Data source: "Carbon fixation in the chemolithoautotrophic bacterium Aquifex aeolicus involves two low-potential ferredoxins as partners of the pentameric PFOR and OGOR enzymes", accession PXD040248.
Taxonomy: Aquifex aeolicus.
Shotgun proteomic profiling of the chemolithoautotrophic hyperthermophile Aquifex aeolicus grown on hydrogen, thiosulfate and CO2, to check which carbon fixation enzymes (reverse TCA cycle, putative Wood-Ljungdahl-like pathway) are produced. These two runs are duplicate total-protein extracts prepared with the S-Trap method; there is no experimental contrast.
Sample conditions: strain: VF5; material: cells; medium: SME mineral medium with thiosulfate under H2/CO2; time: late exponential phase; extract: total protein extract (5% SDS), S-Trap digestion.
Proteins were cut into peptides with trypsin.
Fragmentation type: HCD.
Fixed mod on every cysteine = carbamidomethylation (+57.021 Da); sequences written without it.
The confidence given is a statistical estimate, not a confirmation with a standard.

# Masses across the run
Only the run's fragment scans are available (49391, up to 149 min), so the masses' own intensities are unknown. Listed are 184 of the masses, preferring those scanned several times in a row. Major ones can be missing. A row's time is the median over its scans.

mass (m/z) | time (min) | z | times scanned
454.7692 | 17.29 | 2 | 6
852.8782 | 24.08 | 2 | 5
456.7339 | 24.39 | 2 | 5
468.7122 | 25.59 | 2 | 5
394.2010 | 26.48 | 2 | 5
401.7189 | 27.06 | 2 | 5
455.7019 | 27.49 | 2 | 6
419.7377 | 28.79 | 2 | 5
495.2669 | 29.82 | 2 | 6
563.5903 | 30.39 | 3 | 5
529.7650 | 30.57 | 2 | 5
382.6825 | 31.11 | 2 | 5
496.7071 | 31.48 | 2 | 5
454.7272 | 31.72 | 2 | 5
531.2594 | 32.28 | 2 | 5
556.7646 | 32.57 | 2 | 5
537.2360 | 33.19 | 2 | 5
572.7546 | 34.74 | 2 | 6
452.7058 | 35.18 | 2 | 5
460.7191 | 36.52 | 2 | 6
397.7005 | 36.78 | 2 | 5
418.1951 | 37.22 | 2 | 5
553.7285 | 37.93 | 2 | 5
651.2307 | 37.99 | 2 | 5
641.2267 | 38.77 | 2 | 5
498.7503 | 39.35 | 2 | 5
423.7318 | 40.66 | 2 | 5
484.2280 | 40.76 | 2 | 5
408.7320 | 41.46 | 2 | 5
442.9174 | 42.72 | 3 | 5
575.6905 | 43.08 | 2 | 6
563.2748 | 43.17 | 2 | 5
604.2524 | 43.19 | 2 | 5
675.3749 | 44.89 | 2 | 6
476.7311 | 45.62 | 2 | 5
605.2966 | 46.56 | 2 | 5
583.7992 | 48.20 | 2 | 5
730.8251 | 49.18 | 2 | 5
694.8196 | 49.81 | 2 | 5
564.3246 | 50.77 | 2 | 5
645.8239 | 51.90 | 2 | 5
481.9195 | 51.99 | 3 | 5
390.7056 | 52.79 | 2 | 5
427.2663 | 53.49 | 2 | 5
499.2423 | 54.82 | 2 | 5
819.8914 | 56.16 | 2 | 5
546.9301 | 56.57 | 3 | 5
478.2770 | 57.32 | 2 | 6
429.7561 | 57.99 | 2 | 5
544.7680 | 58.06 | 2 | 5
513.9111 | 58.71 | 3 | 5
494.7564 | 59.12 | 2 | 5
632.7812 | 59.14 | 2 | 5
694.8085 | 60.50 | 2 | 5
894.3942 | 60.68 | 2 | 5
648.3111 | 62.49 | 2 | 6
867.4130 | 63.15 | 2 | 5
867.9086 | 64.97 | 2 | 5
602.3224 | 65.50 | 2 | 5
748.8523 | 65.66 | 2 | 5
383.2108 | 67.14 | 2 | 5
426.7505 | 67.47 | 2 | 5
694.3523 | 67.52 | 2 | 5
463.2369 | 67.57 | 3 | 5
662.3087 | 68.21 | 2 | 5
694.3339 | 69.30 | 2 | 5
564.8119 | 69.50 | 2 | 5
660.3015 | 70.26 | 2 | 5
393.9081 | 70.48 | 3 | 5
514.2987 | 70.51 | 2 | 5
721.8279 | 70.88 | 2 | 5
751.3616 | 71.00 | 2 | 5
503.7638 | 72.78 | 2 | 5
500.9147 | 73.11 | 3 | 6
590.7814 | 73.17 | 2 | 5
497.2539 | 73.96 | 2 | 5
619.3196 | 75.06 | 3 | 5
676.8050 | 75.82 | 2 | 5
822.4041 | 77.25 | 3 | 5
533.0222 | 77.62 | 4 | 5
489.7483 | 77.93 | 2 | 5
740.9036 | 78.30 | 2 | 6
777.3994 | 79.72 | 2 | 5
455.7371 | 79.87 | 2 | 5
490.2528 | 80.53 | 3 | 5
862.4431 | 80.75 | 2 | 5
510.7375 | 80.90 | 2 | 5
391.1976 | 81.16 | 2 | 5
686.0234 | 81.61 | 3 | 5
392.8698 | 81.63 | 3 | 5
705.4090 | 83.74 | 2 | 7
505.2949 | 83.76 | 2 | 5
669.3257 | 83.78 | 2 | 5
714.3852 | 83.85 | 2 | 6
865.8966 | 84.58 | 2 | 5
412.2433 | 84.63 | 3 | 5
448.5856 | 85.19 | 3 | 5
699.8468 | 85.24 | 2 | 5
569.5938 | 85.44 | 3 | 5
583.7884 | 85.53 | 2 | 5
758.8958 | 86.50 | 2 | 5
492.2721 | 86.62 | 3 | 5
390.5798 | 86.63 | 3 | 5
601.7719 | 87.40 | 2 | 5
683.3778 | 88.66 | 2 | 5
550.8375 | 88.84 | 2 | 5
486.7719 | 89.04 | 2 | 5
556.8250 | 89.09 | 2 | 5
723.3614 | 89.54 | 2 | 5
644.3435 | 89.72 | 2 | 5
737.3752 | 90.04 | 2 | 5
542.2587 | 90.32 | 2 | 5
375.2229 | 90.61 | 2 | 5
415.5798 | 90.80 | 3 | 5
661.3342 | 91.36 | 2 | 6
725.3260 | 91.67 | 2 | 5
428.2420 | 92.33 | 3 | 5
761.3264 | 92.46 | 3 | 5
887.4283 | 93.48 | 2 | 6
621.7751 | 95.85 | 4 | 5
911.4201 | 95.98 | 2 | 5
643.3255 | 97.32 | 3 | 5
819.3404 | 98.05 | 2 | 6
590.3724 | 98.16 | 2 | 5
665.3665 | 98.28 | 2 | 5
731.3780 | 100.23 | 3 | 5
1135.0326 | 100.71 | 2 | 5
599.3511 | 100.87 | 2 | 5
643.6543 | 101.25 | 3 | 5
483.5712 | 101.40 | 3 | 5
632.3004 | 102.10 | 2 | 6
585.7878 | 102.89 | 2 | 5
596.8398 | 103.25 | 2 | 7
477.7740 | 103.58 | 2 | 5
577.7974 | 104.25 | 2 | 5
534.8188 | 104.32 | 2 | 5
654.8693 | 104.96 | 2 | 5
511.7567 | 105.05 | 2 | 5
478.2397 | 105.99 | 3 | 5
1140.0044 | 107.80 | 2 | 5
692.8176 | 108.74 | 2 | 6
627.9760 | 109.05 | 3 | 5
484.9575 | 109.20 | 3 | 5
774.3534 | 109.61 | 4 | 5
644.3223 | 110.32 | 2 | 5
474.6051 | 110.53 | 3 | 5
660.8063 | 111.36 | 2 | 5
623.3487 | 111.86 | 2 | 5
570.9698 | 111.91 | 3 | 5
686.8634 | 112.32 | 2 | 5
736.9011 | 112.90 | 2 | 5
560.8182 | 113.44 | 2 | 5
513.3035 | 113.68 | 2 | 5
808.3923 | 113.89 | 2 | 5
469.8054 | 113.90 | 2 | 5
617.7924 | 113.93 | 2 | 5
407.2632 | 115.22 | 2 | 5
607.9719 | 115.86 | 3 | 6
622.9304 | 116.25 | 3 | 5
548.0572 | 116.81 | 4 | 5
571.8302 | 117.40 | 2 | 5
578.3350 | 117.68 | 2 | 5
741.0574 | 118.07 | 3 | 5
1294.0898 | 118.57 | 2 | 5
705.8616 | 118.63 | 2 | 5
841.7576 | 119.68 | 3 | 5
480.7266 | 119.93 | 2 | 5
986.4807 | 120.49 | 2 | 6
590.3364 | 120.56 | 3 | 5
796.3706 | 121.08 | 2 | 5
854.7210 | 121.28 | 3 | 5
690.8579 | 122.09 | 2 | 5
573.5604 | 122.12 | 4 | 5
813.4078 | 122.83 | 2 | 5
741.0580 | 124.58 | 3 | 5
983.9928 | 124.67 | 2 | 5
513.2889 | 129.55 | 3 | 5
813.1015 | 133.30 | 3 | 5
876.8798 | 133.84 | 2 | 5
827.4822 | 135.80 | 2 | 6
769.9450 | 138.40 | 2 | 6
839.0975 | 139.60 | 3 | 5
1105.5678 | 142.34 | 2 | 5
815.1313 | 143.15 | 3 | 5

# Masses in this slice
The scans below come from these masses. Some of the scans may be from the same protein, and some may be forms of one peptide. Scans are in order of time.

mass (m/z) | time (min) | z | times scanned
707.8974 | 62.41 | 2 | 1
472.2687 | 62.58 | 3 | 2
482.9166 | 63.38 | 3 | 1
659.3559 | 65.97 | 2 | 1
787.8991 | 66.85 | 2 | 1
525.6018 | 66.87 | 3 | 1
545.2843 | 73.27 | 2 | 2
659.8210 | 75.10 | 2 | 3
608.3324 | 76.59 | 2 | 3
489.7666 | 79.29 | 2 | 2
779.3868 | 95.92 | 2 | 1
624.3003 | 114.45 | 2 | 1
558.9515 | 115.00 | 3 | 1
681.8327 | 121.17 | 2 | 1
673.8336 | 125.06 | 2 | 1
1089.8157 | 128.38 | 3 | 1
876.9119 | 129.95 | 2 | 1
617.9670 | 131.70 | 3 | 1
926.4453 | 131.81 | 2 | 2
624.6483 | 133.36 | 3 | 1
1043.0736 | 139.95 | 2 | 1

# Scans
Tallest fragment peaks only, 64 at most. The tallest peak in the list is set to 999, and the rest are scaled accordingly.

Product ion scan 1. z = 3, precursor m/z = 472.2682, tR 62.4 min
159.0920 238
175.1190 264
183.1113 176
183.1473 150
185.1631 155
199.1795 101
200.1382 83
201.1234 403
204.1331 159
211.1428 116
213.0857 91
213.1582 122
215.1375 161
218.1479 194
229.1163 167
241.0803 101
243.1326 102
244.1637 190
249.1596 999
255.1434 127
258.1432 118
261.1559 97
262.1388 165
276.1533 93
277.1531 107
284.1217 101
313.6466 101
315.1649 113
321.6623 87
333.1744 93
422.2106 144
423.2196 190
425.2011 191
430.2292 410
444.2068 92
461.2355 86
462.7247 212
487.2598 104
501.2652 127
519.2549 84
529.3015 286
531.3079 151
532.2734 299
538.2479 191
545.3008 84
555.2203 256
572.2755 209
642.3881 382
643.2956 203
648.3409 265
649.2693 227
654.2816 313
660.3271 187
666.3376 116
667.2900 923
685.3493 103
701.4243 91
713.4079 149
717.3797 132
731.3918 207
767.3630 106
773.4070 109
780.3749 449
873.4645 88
Peptide call: KAESLLLQAQEGK, probability 99%
Annotation: 204.1331 -> y2+ | 333.1744 -> y3+ | 461.2355 -> y4+ | 532.2734 -> y5+ | 660.3271 -> y6+ | 773.4070 -> y7+ | 200.1382 -> b2+ | 529.3015 -> b5+ | 642.3881 -> b6+ | 315.1649 -> y3-H2O+ | 444.2068 -> y4-NH3+ | 643.2956 -> y6-NH3+ | 321.6623 -> y6-H2O++ | 183.1113 -> b2-NH3+

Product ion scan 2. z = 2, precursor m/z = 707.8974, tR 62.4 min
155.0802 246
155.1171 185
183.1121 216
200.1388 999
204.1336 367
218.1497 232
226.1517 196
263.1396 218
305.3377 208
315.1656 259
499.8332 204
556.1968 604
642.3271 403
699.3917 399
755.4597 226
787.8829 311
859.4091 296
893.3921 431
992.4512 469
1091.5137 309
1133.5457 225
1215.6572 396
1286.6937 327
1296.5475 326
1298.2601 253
Peptide call: KAESLLLQAQEGK, probability 90%
Annotation: 204.1336 -> y2+ | 1215.6572 -> y11+ | 1286.6937 -> y12+ | 200.1388 -> b2+ | 755.4597 -> b7+ | 315.1656 -> y3-H2O+ | 183.1121 -> b2-NH3+ | 699.3917 -> p-NH3++

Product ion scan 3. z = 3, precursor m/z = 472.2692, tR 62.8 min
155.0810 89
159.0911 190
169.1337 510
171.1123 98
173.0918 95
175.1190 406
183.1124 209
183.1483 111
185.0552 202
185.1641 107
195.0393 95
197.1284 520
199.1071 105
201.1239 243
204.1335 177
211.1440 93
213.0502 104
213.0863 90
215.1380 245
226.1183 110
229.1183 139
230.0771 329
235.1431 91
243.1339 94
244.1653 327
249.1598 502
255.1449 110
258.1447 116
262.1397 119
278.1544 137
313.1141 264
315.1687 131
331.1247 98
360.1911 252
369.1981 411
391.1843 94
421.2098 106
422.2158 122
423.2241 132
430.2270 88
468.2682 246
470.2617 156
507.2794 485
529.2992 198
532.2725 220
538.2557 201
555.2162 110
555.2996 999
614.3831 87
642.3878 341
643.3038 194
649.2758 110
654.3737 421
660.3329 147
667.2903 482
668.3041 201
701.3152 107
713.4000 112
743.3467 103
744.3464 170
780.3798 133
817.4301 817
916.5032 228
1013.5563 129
Same precursor as scan 1 and at about the same time. Shared peaks include that scan's b5+, b6+, y2+, y5+ and y6+.
Peptide call: KAESLLLQAQEGK, probability 90%
Annotation: 204.1335 -> y2+ | 532.2725 -> y5+ | 660.3329 -> y6+ | 529.2992 -> b5+ | 642.3878 -> b6+ | 315.1687 -> y3-H2O+ | 643.3038 -> y6-NH3+ | 183.1124 -> b2-NH3+
Probably mixed in: DNTAPVYVSVGHR, charge 3, m/z 472.24; its peaks: 175.1190 -> y1+ | 230.0771 -> b2+ | 331.1247 -> b3+ | 369.1981 -> y3+ | 468.2682 -> y4+ | 555.2996 -> y5+ | 654.3737 -> y6+ | 817.4301 -> y7+ | 916.5032 -> y8+ | 1013.5563 -> y9+

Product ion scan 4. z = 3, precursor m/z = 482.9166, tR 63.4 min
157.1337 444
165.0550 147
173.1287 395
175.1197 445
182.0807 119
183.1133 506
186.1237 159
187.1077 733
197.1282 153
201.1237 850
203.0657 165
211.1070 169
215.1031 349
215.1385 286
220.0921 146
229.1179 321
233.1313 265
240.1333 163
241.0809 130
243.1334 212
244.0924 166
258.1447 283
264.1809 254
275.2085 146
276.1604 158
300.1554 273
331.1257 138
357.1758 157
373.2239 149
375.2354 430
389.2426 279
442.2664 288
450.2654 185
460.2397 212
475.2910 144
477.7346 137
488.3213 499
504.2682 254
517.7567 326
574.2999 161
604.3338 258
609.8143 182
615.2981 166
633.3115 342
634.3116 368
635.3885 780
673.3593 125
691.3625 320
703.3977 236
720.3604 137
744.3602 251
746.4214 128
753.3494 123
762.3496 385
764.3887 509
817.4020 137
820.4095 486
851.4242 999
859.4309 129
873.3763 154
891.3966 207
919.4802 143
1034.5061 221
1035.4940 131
Peptide call: EVALDVESEAEKK, probability 99%
Annotation: 275.2085 -> y2+ | 475.2910 -> y4+ | 604.3338 -> y5+ | 691.3625 -> y6+ | 820.4095 -> y7+ | 919.4802 -> y8+ | 460.2397 -> y8++ | 1034.5061 -> y9+ | 517.7567 -> y9++ | 574.2999 -> y10++ | 609.8143 -> y11++ | 229.1179 -> b2+ | 300.1554 -> b3+ | 673.3593 -> y6-H2O+ | 211.1070 -> b2-H2O+ | 201.1237 -> a2+

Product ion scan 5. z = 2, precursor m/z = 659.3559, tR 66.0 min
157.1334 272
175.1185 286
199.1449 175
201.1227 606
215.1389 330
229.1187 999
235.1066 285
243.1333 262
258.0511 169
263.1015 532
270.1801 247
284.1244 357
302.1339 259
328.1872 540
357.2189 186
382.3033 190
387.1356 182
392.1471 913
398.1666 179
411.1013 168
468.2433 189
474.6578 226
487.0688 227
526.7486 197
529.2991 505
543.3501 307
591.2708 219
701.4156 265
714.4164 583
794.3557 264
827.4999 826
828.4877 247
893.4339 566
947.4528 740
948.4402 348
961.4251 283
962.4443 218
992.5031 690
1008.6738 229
Peptide call: FDEVIGKPEGVK, probability 90%
Annotation: 529.2991 -> y5+ | 714.4164 -> y7+ | 827.4999 -> y8+ | 263.1015 -> b2+ | 392.1471 -> b3+ | 235.1066 -> a2+ | 270.1801 -> internal VIG | 284.1244 -> internal PEG

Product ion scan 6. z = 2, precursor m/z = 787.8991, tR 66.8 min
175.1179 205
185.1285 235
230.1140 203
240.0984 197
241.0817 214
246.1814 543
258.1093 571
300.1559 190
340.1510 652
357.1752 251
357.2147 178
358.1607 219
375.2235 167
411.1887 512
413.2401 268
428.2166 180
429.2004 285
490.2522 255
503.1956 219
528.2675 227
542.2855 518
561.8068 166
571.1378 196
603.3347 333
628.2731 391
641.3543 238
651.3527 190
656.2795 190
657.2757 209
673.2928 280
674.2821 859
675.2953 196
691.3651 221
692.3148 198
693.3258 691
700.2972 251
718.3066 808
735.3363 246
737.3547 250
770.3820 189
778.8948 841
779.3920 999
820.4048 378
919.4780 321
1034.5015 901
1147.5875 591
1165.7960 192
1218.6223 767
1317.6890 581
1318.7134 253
Relative to scan 4, this peptide measures about 128.06 Da heavier. Shared peaks include scan 4's y6+, y7+, y8+ and y9+. Moved by the same mass: that scan's b2+ to 357.1752 (b3+ here), b3+ to 428.2166 (b4+ here).
Peptide call: QEVALDVESEAEKK, probability 99%
Annotation: 691.3651 -> y6+ | 820.4048 -> y7+ | 919.4780 -> y8+ | 1034.5015 -> y9+ | 1147.5875 -> y10+ | 1218.6223 -> y11+ | 1317.6890 -> y12+ | 258.1093 -> b2+ | 357.1752 -> b3+ | 428.2166 -> b4+ | 240.0984 -> b2-H2O+ | 241.0817 -> b2-NH3+ | 340.1510 -> b3-NH3+ | 411.1887 -> b4-NH3+ | 230.1140 -> a2+ | 778.8948 -> p-H2O++ | 779.3920 -> p-NH3++ | 185.1285 -> internal AL | 300.1559 -> internal EVA | 413.2401 -> internal EVAL

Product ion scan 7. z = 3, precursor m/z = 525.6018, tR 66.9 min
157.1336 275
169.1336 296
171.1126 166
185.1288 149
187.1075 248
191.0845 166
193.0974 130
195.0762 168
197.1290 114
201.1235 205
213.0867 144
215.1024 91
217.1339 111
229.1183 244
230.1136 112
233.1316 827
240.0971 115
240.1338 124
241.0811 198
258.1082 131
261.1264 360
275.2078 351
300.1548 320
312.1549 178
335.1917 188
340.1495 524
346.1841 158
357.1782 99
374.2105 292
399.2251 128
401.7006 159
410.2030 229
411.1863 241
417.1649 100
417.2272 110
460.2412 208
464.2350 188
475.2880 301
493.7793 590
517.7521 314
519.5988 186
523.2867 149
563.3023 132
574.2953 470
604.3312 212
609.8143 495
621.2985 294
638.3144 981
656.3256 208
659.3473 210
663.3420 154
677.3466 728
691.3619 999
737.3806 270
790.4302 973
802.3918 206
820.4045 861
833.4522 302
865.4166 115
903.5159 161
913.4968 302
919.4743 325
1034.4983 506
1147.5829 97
Same neutral mass as scan 6, in a different charge state and at about the same time. Shared peaks include that scan's b2+, b3+, y6+, y7+, y8+, y9+ and y10+.
Peptide call: QEVALDVESEAEKK, probability 99%
Annotation: 275.2078 -> y2+ | 475.2880 -> y4+ | 604.3312 -> y5+ | 691.3619 -> y6+ | 346.1841 -> y6++ | 820.4045 -> y7+ | 919.4743 -> y8+ | 460.2412 -> y8++ | 1034.4983 -> y9+ | 517.7521 -> y9++ | 1147.5829 -> y10+ | 574.2953 -> y10++ | 609.8143 -> y11++ | 659.3473 -> y12++ | 258.1082 -> b2+ | 357.1782 -> b3+ | 656.3256 -> b6+ | 802.3918 -> y7-H2O+ | 401.7006 -> y7-H2O++ | 240.0971 -> b2-H2O+ | 241.0811 -> b2-NH3+ | 340.1495 -> b3-NH3+ | 410.2030 -> b4-H2O+ | 411.1863 -> b4-NH3+ | 523.2867 -> b5-H2O+ | 638.3144 -> b6-H2O+ | 737.3806 -> b7-H2O+ | 230.1136 -> a2+ | 519.5988 -> p-H2O+++ | 157.1336 -> internal AL-CO | 171.1126 -> internal VA | 185.1288 -> internal AL | 187.1075 -> internal DV-CO | 201.1235 -> internal EV-CO | 215.1024 -> internal DV | 229.1183 -> internal EV | 300.1548 -> internal EVA | 399.2251 -> internal VALD | 417.1649 -> internal ESEA

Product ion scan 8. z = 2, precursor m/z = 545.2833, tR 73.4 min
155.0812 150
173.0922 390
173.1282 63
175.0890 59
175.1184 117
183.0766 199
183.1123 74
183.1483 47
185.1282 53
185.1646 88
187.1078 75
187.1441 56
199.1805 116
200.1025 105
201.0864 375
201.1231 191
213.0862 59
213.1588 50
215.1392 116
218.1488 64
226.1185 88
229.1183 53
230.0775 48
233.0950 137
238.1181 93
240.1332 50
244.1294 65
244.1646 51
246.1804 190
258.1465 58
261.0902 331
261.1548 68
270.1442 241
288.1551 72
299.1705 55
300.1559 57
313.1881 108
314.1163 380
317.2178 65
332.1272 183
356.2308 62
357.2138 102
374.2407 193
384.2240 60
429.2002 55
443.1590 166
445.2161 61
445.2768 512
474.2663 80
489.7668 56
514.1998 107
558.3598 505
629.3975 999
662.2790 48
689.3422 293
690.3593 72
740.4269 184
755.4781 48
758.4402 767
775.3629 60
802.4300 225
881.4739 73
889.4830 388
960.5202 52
Peptide call: EAMEALAQVK, probability 99%
Annotation: 246.1804 -> y2+ | 374.2407 -> y3+ | 445.2768 -> y4+ | 558.3598 -> y5+ | 629.3975 -> y6+ | 758.4402 -> y7+ | 889.4830 -> y8+ | 960.5202 -> y9+ | 201.0864 -> b2+ | 332.1272 -> b3+ | 356.2308 -> y3-H2O+ | 357.2138 -> y3-NH3+ | 740.4269 -> y7-H2O+ | 183.0766 -> b2-H2O+ | 314.1163 -> b3-H2O+ | 443.1590 -> b4-H2O+ | 514.1998 -> b5-H2O+ | 173.0922 -> a2+ | 185.1282 -> internal AL | 200.1025 -> internal AQ | 233.0950 -> internal ME-CO | 261.0902 -> internal ME | 299.1705 -> internal AQV | 313.1881 -> internal LAQ | 384.2240 -> internal ALAQ

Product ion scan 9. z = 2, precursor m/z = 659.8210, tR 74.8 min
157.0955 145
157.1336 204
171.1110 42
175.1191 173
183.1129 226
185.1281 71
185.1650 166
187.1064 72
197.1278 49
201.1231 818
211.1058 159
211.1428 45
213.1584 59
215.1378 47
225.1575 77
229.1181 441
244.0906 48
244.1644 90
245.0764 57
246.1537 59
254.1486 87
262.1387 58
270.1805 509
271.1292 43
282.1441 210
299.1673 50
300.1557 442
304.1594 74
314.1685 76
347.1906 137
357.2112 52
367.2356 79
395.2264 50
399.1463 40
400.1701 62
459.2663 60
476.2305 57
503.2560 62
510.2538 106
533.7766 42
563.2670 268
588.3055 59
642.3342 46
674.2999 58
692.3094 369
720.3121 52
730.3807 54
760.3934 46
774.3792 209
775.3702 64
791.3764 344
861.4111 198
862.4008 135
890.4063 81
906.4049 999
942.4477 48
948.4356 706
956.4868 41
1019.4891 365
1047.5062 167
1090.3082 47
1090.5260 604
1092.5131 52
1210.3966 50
Relative to scan 4, this peptide measures about 128.10 Da lighter. Shared peaks include that scan's b2+ and b3+. Shifted by that mass: that scan's y4+ to 347.1906 (y3+ here), y5+ to 476.2305 (y4+ here), y6+ to 563.2670 (y5+ here), y7+ to 692.3094 (y6+ here), y8+ to 791.3764 (y7+ here).
Peptide call: EVALDVESEAEK, probability 99%
Annotation: 347.1906 -> y3+ | 476.2305 -> y4+ | 563.2670 -> y5+ | 692.3094 -> y6+ | 791.3764 -> y7+ | 906.4049 -> y8+ | 1019.4891 -> y9+ | 1090.5260 -> y10+ | 229.1181 -> b2+ | 300.1557 -> b3+ | 674.2999 -> y6-H2O+ | 211.1058 -> b2-H2O+ | 282.1441 -> b3-H2O+ | 395.2264 -> b4-H2O+ | 201.1231 -> a2+ | 157.1336 -> internal AL-CO | 171.1110 -> internal VA | 185.1281 -> internal AL

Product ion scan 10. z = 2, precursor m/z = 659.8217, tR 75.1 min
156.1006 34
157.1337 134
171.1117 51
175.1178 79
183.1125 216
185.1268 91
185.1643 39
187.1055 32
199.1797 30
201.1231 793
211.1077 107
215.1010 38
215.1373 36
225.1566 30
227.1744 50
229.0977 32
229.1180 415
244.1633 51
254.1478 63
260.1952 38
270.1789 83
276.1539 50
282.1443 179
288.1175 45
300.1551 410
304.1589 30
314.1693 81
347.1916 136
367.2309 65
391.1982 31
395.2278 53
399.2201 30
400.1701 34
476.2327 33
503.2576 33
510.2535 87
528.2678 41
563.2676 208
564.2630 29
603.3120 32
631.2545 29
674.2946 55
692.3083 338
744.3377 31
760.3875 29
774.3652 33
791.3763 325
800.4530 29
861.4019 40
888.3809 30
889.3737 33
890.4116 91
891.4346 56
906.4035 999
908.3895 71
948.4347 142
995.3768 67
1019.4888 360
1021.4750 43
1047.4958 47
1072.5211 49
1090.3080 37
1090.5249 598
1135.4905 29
The same precursor as scan 9 and at about the same time. Recurring here: that scan's y3+, y4+, y5+, y6+, y7+, y8+, y9+ and y10+.
Peptide call: EVALDVESEAEK, probability 99%
Annotation: 276.1539 -> y2+ | 347.1916 -> y3+ | 476.2327 -> y4+ | 563.2676 -> y5+ | 692.3083 -> y6+ | 791.3763 -> y7+ | 906.4035 -> y8+ | 1019.4888 -> y9+ | 1090.5249 -> y10+ | 229.1180 -> b2+ | 300.1551 -> b3+ | 528.2678 -> b5+ | 674.2946 -> y6-H2O+ | 889.3737 -> y8-NH3+ | 1072.5211 -> y10-H2O+ | 211.1077 -> b2-H2O+ | 282.1443 -> b3-H2O+ | 395.2278 -> b4-H2O+ | 201.1231 -> a2+ | 157.1337 -> internal AL-CO | 171.1117 -> internal VA | 185.1268 -> internal AL | 187.1055 -> internal DV-CO | 215.1010 -> internal DV | 288.1175 -> internal SEA | 399.2201 -> internal VALD

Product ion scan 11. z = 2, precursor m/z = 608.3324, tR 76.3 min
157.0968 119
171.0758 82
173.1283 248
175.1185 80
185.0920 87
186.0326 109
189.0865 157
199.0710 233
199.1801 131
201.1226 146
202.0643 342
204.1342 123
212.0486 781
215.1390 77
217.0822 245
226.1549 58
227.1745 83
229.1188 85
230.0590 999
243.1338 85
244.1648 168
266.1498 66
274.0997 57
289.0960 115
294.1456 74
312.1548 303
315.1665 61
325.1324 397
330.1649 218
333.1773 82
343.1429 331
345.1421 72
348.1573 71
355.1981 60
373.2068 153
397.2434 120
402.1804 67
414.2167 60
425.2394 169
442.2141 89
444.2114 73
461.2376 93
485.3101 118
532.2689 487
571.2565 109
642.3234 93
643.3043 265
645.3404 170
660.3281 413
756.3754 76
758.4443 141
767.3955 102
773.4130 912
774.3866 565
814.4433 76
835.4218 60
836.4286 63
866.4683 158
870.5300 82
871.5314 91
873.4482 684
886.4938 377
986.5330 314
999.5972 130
Against scan 1, the neutral mass is about 199.13 Da lighter. Shared peaks include that scan's y2+, y3+, y4+, y5+, y6+ and y7+. Moved by the same mass: scan 1's b5+ to 330.1649 (b3+ here).
Peptide call: ESLLLQAQEGK, probability 99%
Annotation: 204.1342 -> y2+ | 333.1773 -> y3+ | 461.2376 -> y4+ | 532.2689 -> y5+ | 660.3281 -> y6+ | 773.4130 -> y7+ | 886.4938 -> y8+ | 999.5972 -> y9+ | 217.0822 -> b2+ | 330.1649 -> b3+ | 315.1665 -> y3-H2O+ | 444.2114 -> y4-NH3+ | 642.3234 -> y6-H2O+ | 643.3043 -> y6-NH3+ | 756.3754 -> y7-NH3+ | 199.0710 -> b2-H2O+ | 312.1548 -> b3-H2O+ | 425.2394 -> b4-H2O+ | 866.4683 -> b8-NH3+ | 189.0865 -> a2+

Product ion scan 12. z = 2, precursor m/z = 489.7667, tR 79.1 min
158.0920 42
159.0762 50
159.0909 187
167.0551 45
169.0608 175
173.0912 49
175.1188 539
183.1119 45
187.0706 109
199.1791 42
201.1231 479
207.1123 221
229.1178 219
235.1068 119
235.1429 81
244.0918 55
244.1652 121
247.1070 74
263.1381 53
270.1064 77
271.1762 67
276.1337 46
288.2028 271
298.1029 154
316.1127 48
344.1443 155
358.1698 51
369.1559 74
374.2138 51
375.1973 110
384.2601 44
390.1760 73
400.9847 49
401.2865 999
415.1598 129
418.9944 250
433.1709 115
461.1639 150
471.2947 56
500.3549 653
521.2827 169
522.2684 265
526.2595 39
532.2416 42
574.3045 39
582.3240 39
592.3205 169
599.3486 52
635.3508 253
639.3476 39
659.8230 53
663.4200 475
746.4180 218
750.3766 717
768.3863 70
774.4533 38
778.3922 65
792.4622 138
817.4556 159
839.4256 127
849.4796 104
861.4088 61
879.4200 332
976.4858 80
Peptide call: EGEYVLIR, probability 99%
Annotation: 175.1188 -> y1+ | 288.2028 -> y2+ | 401.2865 -> y3+ | 500.3549 -> y4+ | 663.4200 -> y5+ | 792.4622 -> y6+ | 849.4796 -> y7+ | 187.0706 -> b2+ | 316.1127 -> b3+ | 158.0920 -> y1-NH3+ | 271.1762 -> y2-NH3+ | 384.2601 -> y3-NH3+ | 774.4533 -> y6-H2O+ | 169.0608 -> b2-H2O+ | 298.1029 -> b3-H2O+ | 461.1639 -> b4-H2O+ | 159.0762 -> a2+ | 235.1429 -> internal YV-CO | 263.1381 -> internal YV

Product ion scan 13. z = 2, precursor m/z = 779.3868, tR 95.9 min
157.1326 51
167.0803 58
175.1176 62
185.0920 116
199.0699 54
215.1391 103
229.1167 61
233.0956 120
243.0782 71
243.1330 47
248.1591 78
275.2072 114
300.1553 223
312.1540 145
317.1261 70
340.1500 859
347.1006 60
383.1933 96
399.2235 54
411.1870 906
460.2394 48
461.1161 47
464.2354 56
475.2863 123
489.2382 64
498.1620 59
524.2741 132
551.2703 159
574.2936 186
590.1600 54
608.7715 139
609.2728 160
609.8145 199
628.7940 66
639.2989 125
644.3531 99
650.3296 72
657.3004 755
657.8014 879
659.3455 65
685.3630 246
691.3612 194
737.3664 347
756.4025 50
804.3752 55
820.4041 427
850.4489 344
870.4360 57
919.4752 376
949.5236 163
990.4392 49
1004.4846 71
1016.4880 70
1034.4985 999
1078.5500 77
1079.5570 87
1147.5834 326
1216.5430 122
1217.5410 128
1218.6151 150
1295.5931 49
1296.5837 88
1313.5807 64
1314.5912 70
Against scan 7, the neutral mass is about 17.02 Da lighter. Recurring here: that scan's y7+, y8+, y8++, y9+, y10+, y10++, y11++ and y12++. Moved by the same mass: scan 7's b3+ to 340.1500, b6+ to 639.2989.
Peptide call: [Gln->pyro-Glu]-QEVALDVESEAEKK, probability 99%
Annotation: 275.2072 -> y2+ | 475.2863 -> y4+ | 691.3612 -> y6+ | 820.4041 -> y7+ | 919.4752 -> y8+ | 460.2394 -> y8++ | 1034.4985 -> y9+ | 1147.5834 -> y10+ | 574.2936 -> y10++ | 1218.6151 -> y11+ | 609.8145 -> y11++ | 659.3455 -> y12++ | 340.1500 -> b3+ | 411.1870 -> b4+ | 524.2741 -> b5+ | 639.2989 -> b6+ | 1016.4880 -> y9-H2O+ | 312.1540 -> a3+ | 383.1933 -> a4+ | 229.1167 -> internal EV | 300.1553 -> internal EVA | 399.2235 -> internal VALD
Probably mixed in: EMGCEVISVSTDTK, charge 2, m/z 778.36; its peaks: 248.1591 -> y2+ | 464.2354 -> y4+ | 551.2703 -> y5+ | 737.3664 -> y7+ | 850.4489 -> y8+ | 949.5236 -> y9+

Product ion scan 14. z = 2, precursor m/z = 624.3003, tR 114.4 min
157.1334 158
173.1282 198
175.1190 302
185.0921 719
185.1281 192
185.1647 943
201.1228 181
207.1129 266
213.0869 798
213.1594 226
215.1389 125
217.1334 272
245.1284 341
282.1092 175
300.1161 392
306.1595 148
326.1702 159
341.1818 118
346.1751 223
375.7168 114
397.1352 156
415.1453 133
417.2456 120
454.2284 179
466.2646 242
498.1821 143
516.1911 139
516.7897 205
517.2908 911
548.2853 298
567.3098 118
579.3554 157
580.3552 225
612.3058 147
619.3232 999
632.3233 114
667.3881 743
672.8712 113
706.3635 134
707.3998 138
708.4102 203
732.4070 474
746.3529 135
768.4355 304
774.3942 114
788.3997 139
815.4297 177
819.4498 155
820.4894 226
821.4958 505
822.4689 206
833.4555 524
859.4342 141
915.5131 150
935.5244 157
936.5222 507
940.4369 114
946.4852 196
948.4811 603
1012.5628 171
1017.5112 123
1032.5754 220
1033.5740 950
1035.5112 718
Peptide call: DPSDTIAMLER, probability 99%
Annotation: 175.1190 -> y1+ | 417.2456 -> y3+ | 548.2853 -> y4+ | 619.3232 -> y5+ | 732.4070 -> y6+ | 833.4555 -> y7+ | 948.4811 -> y8+ | 1035.5112 -> y9+ | 213.0869 -> b2+ | 300.1161 -> b3+ | 415.1453 -> b4+ | 516.1911 -> b5+ | 1017.5112 -> y9-H2O+ | 282.1092 -> b3-H2O+ | 397.1352 -> b4-H2O+ | 498.1821 -> b5-H2O+ | 185.0921 -> a2+

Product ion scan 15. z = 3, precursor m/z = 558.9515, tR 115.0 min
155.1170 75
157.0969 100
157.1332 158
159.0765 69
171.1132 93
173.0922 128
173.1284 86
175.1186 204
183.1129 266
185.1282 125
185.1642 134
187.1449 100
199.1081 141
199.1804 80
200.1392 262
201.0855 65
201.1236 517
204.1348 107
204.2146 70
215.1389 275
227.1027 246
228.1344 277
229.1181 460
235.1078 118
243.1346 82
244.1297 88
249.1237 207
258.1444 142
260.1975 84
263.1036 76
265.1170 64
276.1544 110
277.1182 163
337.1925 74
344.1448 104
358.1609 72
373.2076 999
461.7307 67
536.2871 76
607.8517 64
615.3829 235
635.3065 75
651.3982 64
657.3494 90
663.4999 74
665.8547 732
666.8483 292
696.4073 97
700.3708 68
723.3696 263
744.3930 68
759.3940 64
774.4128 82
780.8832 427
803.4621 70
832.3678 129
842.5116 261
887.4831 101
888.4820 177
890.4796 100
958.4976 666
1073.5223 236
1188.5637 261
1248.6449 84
Peptide call: no reliable match

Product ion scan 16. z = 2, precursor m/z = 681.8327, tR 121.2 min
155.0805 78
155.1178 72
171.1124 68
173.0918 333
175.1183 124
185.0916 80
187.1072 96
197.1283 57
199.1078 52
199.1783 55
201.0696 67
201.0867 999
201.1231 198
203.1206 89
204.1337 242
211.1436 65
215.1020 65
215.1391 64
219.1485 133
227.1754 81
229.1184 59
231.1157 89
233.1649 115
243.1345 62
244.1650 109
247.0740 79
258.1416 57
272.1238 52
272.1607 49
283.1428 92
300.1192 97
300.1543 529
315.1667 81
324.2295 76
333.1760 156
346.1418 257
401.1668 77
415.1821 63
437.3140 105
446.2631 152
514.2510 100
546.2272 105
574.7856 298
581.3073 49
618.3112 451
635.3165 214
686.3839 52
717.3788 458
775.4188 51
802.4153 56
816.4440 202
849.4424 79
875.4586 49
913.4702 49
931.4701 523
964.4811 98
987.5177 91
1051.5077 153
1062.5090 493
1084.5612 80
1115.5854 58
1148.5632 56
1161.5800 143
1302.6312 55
Peptide call: VDPSDTIAM[Oxidation]LER, probability 90%
Annotation: 175.1183 -> y1+ | 635.3165 -> y5+ | 849.4424 -> y7+ | 964.4811 -> y8+ | 1051.5077 -> y9+ | 1148.5632 -> y10+ | 574.7856 -> y10++ | 215.1020 -> b2+ | 1084.5612 -> y10-CH4SO+ | 187.1072 -> a2+
Probably mixed in: AEVMDVVGDIEGK, charge 2, m/z 681.33; its peaks: 201.0867 -> b2+ | 204.1337 -> y2+ | 300.1543 -> b3+ | 333.1760 -> y3+ | 446.2631 -> y4+ | 618.3112 -> y6+ | 717.3788 -> y7+ | 816.4440 -> y8+ | 931.4701 -> y9+ | 1062.5090 -> y10+ | 1161.5800 -> y11+

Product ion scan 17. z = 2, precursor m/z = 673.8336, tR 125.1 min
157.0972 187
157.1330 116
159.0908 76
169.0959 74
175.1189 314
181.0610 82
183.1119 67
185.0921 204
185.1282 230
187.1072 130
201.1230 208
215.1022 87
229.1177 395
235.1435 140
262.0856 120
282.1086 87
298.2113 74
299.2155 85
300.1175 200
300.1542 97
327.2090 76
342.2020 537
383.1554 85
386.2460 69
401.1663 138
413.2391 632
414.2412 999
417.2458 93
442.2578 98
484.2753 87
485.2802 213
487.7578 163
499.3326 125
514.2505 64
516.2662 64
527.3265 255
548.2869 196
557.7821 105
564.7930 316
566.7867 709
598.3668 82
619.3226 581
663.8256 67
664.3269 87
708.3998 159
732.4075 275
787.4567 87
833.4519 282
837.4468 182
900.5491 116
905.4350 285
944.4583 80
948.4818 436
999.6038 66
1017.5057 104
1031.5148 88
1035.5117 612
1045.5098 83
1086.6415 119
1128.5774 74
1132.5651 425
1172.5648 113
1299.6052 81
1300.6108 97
Compared with scan 16, this peptide measures about 16.00 Da lighter. The peaks in common include that scan's b2+ and y1+. Moved by the same mass: scan 16's y5+ to 619.3226, y7+ to 833.4519, y8+ to 948.4818, y9+ to 1035.5117, y10+ to 1132.5651.
Peptide call: VDPSDTIAMLER, probability 99%
Annotation: 175.1189 -> y1+ | 417.2458 -> y3+ | 548.2869 -> y4+ | 619.3226 -> y5+ | 732.4075 -> y6+ | 833.4519 -> y7+ | 948.4818 -> y8+ | 1035.5117 -> y9+ | 1132.5651 -> y10+ | 566.7867 -> y10++ | 215.1022 -> b2+ | 1017.5057 -> y9-H2O+ | 557.7821 -> y10-H2O++ | 187.1072 -> a2+ | 282.1086 -> internal DPS-H2O | 300.1175 -> internal DPS | 401.1663 -> internal PSDT | 514.2505 -> internal PSDTI

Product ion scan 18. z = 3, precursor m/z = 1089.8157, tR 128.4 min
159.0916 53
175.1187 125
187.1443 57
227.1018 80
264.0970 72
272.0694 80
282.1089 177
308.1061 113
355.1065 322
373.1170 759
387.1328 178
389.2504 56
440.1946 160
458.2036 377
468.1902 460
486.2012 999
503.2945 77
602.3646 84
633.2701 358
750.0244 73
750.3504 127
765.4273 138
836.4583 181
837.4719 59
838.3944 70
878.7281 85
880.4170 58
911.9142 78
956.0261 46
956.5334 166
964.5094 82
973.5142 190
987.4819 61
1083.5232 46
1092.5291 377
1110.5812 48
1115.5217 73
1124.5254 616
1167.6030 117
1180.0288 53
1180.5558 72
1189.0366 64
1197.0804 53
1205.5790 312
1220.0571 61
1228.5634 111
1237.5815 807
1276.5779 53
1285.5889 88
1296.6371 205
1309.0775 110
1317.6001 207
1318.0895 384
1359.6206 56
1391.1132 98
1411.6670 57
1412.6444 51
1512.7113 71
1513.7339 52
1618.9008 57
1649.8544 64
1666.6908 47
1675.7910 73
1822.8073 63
Peptide call: unassigned

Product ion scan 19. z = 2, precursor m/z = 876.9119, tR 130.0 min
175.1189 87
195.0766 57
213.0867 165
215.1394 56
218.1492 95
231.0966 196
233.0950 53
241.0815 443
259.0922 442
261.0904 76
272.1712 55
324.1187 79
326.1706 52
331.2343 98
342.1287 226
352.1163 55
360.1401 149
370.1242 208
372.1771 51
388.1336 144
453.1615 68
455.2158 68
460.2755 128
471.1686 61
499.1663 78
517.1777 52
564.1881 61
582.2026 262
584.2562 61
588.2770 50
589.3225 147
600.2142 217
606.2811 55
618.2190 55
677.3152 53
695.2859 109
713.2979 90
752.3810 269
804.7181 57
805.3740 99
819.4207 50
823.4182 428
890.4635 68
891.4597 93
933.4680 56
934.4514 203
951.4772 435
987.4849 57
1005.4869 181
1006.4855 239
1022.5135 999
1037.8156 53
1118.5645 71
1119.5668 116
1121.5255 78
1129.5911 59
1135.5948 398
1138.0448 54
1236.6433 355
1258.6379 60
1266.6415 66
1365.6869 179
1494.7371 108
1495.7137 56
Peptide call: EEEETLAQAYEELAK, probability 99%
Annotation: 218.1492 -> y2+ | 331.2343 -> y3+ | 460.2755 -> y4+ | 589.3225 -> y5+ | 752.3810 -> y6+ | 823.4182 -> y7+ | 951.4772 -> y8+ | 1022.5135 -> y9+ | 1135.5948 -> y10+ | 1236.6433 -> y11+ | 1365.6869 -> y12+ | 1494.7371 -> y13+ | 259.0922 -> b2+ | 388.1336 -> b3+ | 517.1777 -> b4+ | 618.2190 -> b5+ | 933.4680 -> y8-H2O+ | 934.4514 -> y8-NH3+ | 1005.4869 -> y9-NH3+ | 1118.5645 -> y10-NH3+ | 241.0815 -> b2-H2O+ | 370.1242 -> b3-H2O+ | 499.1663 -> b4-H2O+ | 600.2142 -> b5-H2O+ | 713.2979 -> b6-H2O+ | 231.0966 -> a2+ | 360.1401 -> a3+ | 215.1394 -> internal TL | 372.1771 -> internal EEL

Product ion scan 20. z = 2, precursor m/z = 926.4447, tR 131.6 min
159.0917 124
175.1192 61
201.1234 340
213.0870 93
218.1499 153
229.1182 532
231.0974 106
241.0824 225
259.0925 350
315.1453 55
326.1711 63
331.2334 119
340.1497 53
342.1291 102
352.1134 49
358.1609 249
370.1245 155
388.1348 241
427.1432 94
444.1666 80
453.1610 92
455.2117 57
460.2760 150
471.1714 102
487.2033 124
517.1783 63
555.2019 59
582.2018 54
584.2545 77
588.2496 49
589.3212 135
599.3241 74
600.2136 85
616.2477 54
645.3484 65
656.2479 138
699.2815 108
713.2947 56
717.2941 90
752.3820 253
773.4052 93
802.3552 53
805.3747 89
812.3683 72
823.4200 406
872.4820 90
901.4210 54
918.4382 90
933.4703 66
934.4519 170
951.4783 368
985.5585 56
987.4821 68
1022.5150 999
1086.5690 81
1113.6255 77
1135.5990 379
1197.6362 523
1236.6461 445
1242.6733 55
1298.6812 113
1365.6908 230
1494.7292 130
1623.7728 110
Compared with scan 19, the neutral mass is about 99.07 Da heavier. The peaks in common include that scan's y6+, y7+, y8+, y9+, y10+, y11+, y12+ and y13+. Moved by the same mass: scan 19's b2+ to 358.1609 (b3+ here), b3+ to 487.2033 (b4+ here), b4+ to 616.2477 (b5+ here), b5+ to 717.2941 (b6+ here).
Peptide call: VEEEETLAQAYEELAK, probability 99%
Annotation: 218.1499 -> y2+ | 331.2334 -> y3+ | 460.2760 -> y4+ | 589.3212 -> y5+ | 752.3820 -> y6+ | 823.4200 -> y7+ | 951.4783 -> y8+ | 1022.5150 -> y9+ | 1135.5990 -> y10+ | 1236.6461 -> y11+ | 1365.6908 -> y12+ | 1494.7292 -> y13+ | 1623.7728 -> y14+ | 229.1182 -> b2+ | 358.1609 -> b3+ | 487.2033 -> b4+ | 616.2477 -> b5+ | 717.2941 -> b6+ | 901.4210 -> b8+ | 933.4703 -> y8-H2O+ | 934.4519 -> y8-NH3+ | 340.1497 -> b3-H2O+ | 699.2815 -> b6-H2O+ | 812.3683 -> b7-H2O+ | 201.1234 -> a2+ | 588.2496 -> a5+ | 213.0870 -> internal ET-H2O | 231.0974 -> internal ET | 241.0824 -> internal EE-H2O | 259.0925 -> internal EE | 370.1245 -> internal EEE-H2O | 388.1348 -> internal EEE | 517.1783 -> internal EEEE

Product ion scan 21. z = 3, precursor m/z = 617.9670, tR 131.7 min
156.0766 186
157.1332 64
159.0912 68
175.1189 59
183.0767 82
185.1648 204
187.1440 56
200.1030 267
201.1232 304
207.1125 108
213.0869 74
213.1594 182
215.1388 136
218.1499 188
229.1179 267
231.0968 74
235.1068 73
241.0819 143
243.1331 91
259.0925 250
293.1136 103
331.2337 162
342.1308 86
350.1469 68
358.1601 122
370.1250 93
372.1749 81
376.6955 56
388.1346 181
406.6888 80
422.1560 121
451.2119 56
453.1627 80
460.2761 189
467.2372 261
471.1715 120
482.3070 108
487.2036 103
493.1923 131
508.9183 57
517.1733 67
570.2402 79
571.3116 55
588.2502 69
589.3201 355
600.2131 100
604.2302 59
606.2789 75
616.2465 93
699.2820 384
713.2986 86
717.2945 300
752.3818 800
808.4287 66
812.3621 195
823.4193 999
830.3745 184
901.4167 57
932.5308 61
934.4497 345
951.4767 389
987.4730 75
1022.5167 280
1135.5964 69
The same neutral mass as scan 20, in a different charge state and at about the same time. The peaks in common include scan 20's y3+, y4+, y5+, y6+, y7+, y8+, y9+ and y10+.
Peptide call: VEEEETLAQAYEELAK, probability 99%
Annotation: 218.1499 -> y2+ | 331.2337 -> y3+ | 460.2761 -> y4+ | 589.3201 -> y5+ | 752.3818 -> y6+ | 376.6955 -> y6++ | 823.4193 -> y7+ | 951.4767 -> y8+ | 1022.5167 -> y9+ | 1135.5964 -> y10+ | 229.1179 -> b2+ | 358.1601 -> b3+ | 487.2036 -> b4+ | 616.2465 -> b5+ | 717.2945 -> b6+ | 830.3745 -> b7+ | 901.4167 -> b8+ | 571.3116 -> y5-H2O+ | 934.4497 -> y8-NH3+ | 467.2372 -> y8-H2O++ | 699.2820 -> b6-H2O+ | 812.3621 -> b7-H2O+ | 201.1232 -> a2+ | 588.2502 -> a5+ | 187.1440 -> internal TL-CO | 200.1030 -> internal AQ | 207.1125 -> internal AY-CO | 213.0869 -> internal ET-H2O | 215.1388 -> internal TL | 231.0968 -> internal ET | 235.1068 -> internal AY | 241.0819 -> internal EE-H2O | 243.1331 -> internal EL | 259.0925 -> internal EE | 293.1136 -> internal YE | 370.1250 -> internal EEE-H2O | 372.1749 -> internal EEL | 388.1346 -> internal EEE | 422.1560 -> internal YEE | 493.1923 -> internal AYEE

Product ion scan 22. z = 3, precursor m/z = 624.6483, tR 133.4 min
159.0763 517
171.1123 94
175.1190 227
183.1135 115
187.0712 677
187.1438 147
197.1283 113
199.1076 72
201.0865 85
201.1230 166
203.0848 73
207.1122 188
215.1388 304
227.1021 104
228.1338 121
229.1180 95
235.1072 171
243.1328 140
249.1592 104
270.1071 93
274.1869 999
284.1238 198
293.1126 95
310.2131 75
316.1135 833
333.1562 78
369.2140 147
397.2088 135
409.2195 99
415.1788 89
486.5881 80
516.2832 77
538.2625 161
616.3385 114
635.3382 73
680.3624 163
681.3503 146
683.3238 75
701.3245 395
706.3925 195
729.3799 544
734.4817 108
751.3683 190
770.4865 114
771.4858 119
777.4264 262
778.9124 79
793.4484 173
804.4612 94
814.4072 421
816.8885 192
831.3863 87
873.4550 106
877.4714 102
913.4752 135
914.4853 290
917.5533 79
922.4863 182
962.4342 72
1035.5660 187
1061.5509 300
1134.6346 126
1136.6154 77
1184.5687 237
Peptide call: DAEVPEGIFHAAFVDVR, probability 99%
Annotation: 175.1190 -> y1+ | 274.1869 -> y2+ | 706.3925 -> y6+ | 777.4264 -> y7+ | 914.4853 -> y8+ | 1061.5509 -> y9+ | 616.3385 -> y11++ | 729.3799 -> y13++ | 778.9124 -> y14++ | 187.0712 -> b2+ | 316.1135 -> b3+ | 415.1788 -> b4+ | 159.0763 -> a2+ | 171.1123 -> internal GI | 197.1283 -> internal VP | 199.1076 -> internal PE-CO | 201.0865 -> internal AE | 201.1230 -> internal EV-CO | 227.1021 -> internal PE | 229.1180 -> internal EV | 284.1238 -> internal PEG | 397.2088 -> internal AEVP

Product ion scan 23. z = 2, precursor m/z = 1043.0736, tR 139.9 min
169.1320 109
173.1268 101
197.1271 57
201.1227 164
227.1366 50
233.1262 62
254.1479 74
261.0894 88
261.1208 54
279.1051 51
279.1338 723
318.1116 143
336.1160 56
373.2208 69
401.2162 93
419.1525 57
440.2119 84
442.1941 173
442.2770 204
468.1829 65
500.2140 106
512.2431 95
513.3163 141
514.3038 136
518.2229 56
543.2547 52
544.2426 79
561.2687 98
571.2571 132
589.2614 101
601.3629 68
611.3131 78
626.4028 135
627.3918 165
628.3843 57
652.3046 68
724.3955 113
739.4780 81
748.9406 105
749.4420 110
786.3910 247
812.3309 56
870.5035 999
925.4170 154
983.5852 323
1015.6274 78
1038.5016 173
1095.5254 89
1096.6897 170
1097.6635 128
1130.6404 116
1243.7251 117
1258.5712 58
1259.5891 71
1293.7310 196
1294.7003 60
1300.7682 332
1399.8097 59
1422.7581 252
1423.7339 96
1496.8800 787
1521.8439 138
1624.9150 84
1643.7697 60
Peptide call: SLMEGAPVGFLLPTANQVIK, probability 99%
Annotation: 601.3629 -> y5+ | 870.5035 -> y8+ | 983.5852 -> y9+ | 1096.6897 -> y10+ | 1243.7251 -> y11+ | 1300.7682 -> y12+ | 1399.8097 -> y13+ | 1496.8800 -> y14+ | 748.9406 -> y14++ | 1624.9150 -> y16+ | 201.1227 -> b2+ | 518.2229 -> b5+ | 589.2614 -> b6+ | 500.2140 -> b5-H2O+ | 571.2571 -> b6-H2O+ | 1294.7003 -> b13-H2O+ | 173.1268 -> a2+ | 561.2687 -> a6+ | 169.1320 -> internal PV-CO | 197.1271 -> internal PV | 254.1479 -> internal PVG | 261.0894 -> internal ME | 318.1116 -> internal MEG | 401.2162 -> internal PVGF | 512.2431 -> internal PTANQ | 611.3131 -> internal PTANQV | 749.4420 -> y14++ isotope

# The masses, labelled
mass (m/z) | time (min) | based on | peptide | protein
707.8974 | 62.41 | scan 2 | KAESLLLQAQEGK | PspA/IM30 family protein (O67361)
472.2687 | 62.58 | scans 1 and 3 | KAESLLLQAQEGK | PspA/IM30 family protein (O67361)
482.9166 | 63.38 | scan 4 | EVALDVESEAEKK | PspA/IM30 family protein (O67361)
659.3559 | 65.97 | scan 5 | FDEVIGKPEGVK | tRNA (adenine(58)-N(1))-methyltransferase TrmI (O66653)
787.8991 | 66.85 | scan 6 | QEVALDVESEAEKK | PspA/IM30 family protein (O67361)
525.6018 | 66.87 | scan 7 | QEVALDVESEAEKK | PspA/IM30 family protein (O67361)
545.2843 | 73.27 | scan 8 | EAMEALAQVK | PspA/IM30 family protein (O67361)
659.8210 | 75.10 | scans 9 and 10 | EVALDVESEAEK | PspA/IM30 family protein (O67361)
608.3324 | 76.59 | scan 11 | ESLLLQAQEGK | PspA/IM30 family protein (O67361)
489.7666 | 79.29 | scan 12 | EGEYVLIR | tRNA (adenine(58)-N(1))-methyltransferase TrmI (O66653)
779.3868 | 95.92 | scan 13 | [Gln->pyro-Glu]-QEVALDVESEAEKK | PspA/IM30 family protein (O67361)
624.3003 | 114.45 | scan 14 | DPSDTIAMLER | PspA/IM30 family protein (O67361)
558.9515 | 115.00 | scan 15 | unknown | -
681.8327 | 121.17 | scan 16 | VDPSDTIAM[Oxidation]LER | PspA/IM30 family protein (O67361)
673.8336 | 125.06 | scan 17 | VDPSDTIAMLER | PspA/IM30 family protein (O67361)
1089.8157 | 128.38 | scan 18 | unknown | -
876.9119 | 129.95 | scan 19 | EEEETLAQAYEELAK | PspA/IM30 family protein (O67361)
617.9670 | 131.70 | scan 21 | VEEEETLAQAYEELAK | PspA/IM30 family protein (O67361)
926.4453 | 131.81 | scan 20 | VEEEETLAQAYEELAK | PspA/IM30 family protein (O67361)
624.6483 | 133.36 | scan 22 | DAEVPEGIFHAAFVDVR | tRNA (adenine(58)-N(1))-methyltransferase TrmI (O66653)
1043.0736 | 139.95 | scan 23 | SLMEGAPVGFLLPTANQVIK | tRNA (adenine(58)-N(1))-methyltransferase TrmI (O66653)

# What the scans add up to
- Scans 1, 2, 3, 4, 6, 7, 8, 9, 10, 11, 13, 14, 16, 17, 19, 20 and 21: 10 peptides of PspA/IM30 family protein (aq_1345, O67361). These scans cover residues 43-52, 75-87, 169-180 and 185-214 of its 234 residues.
- Scans 5, 12, 22 and 23: 4 peptides of tRNA (adenine(58)-N(1))-methyltransferase TrmI (aq_311, O66653). These scans cover residues 6-13, 38-49, 151-167 and 179-198 of its 248 residues.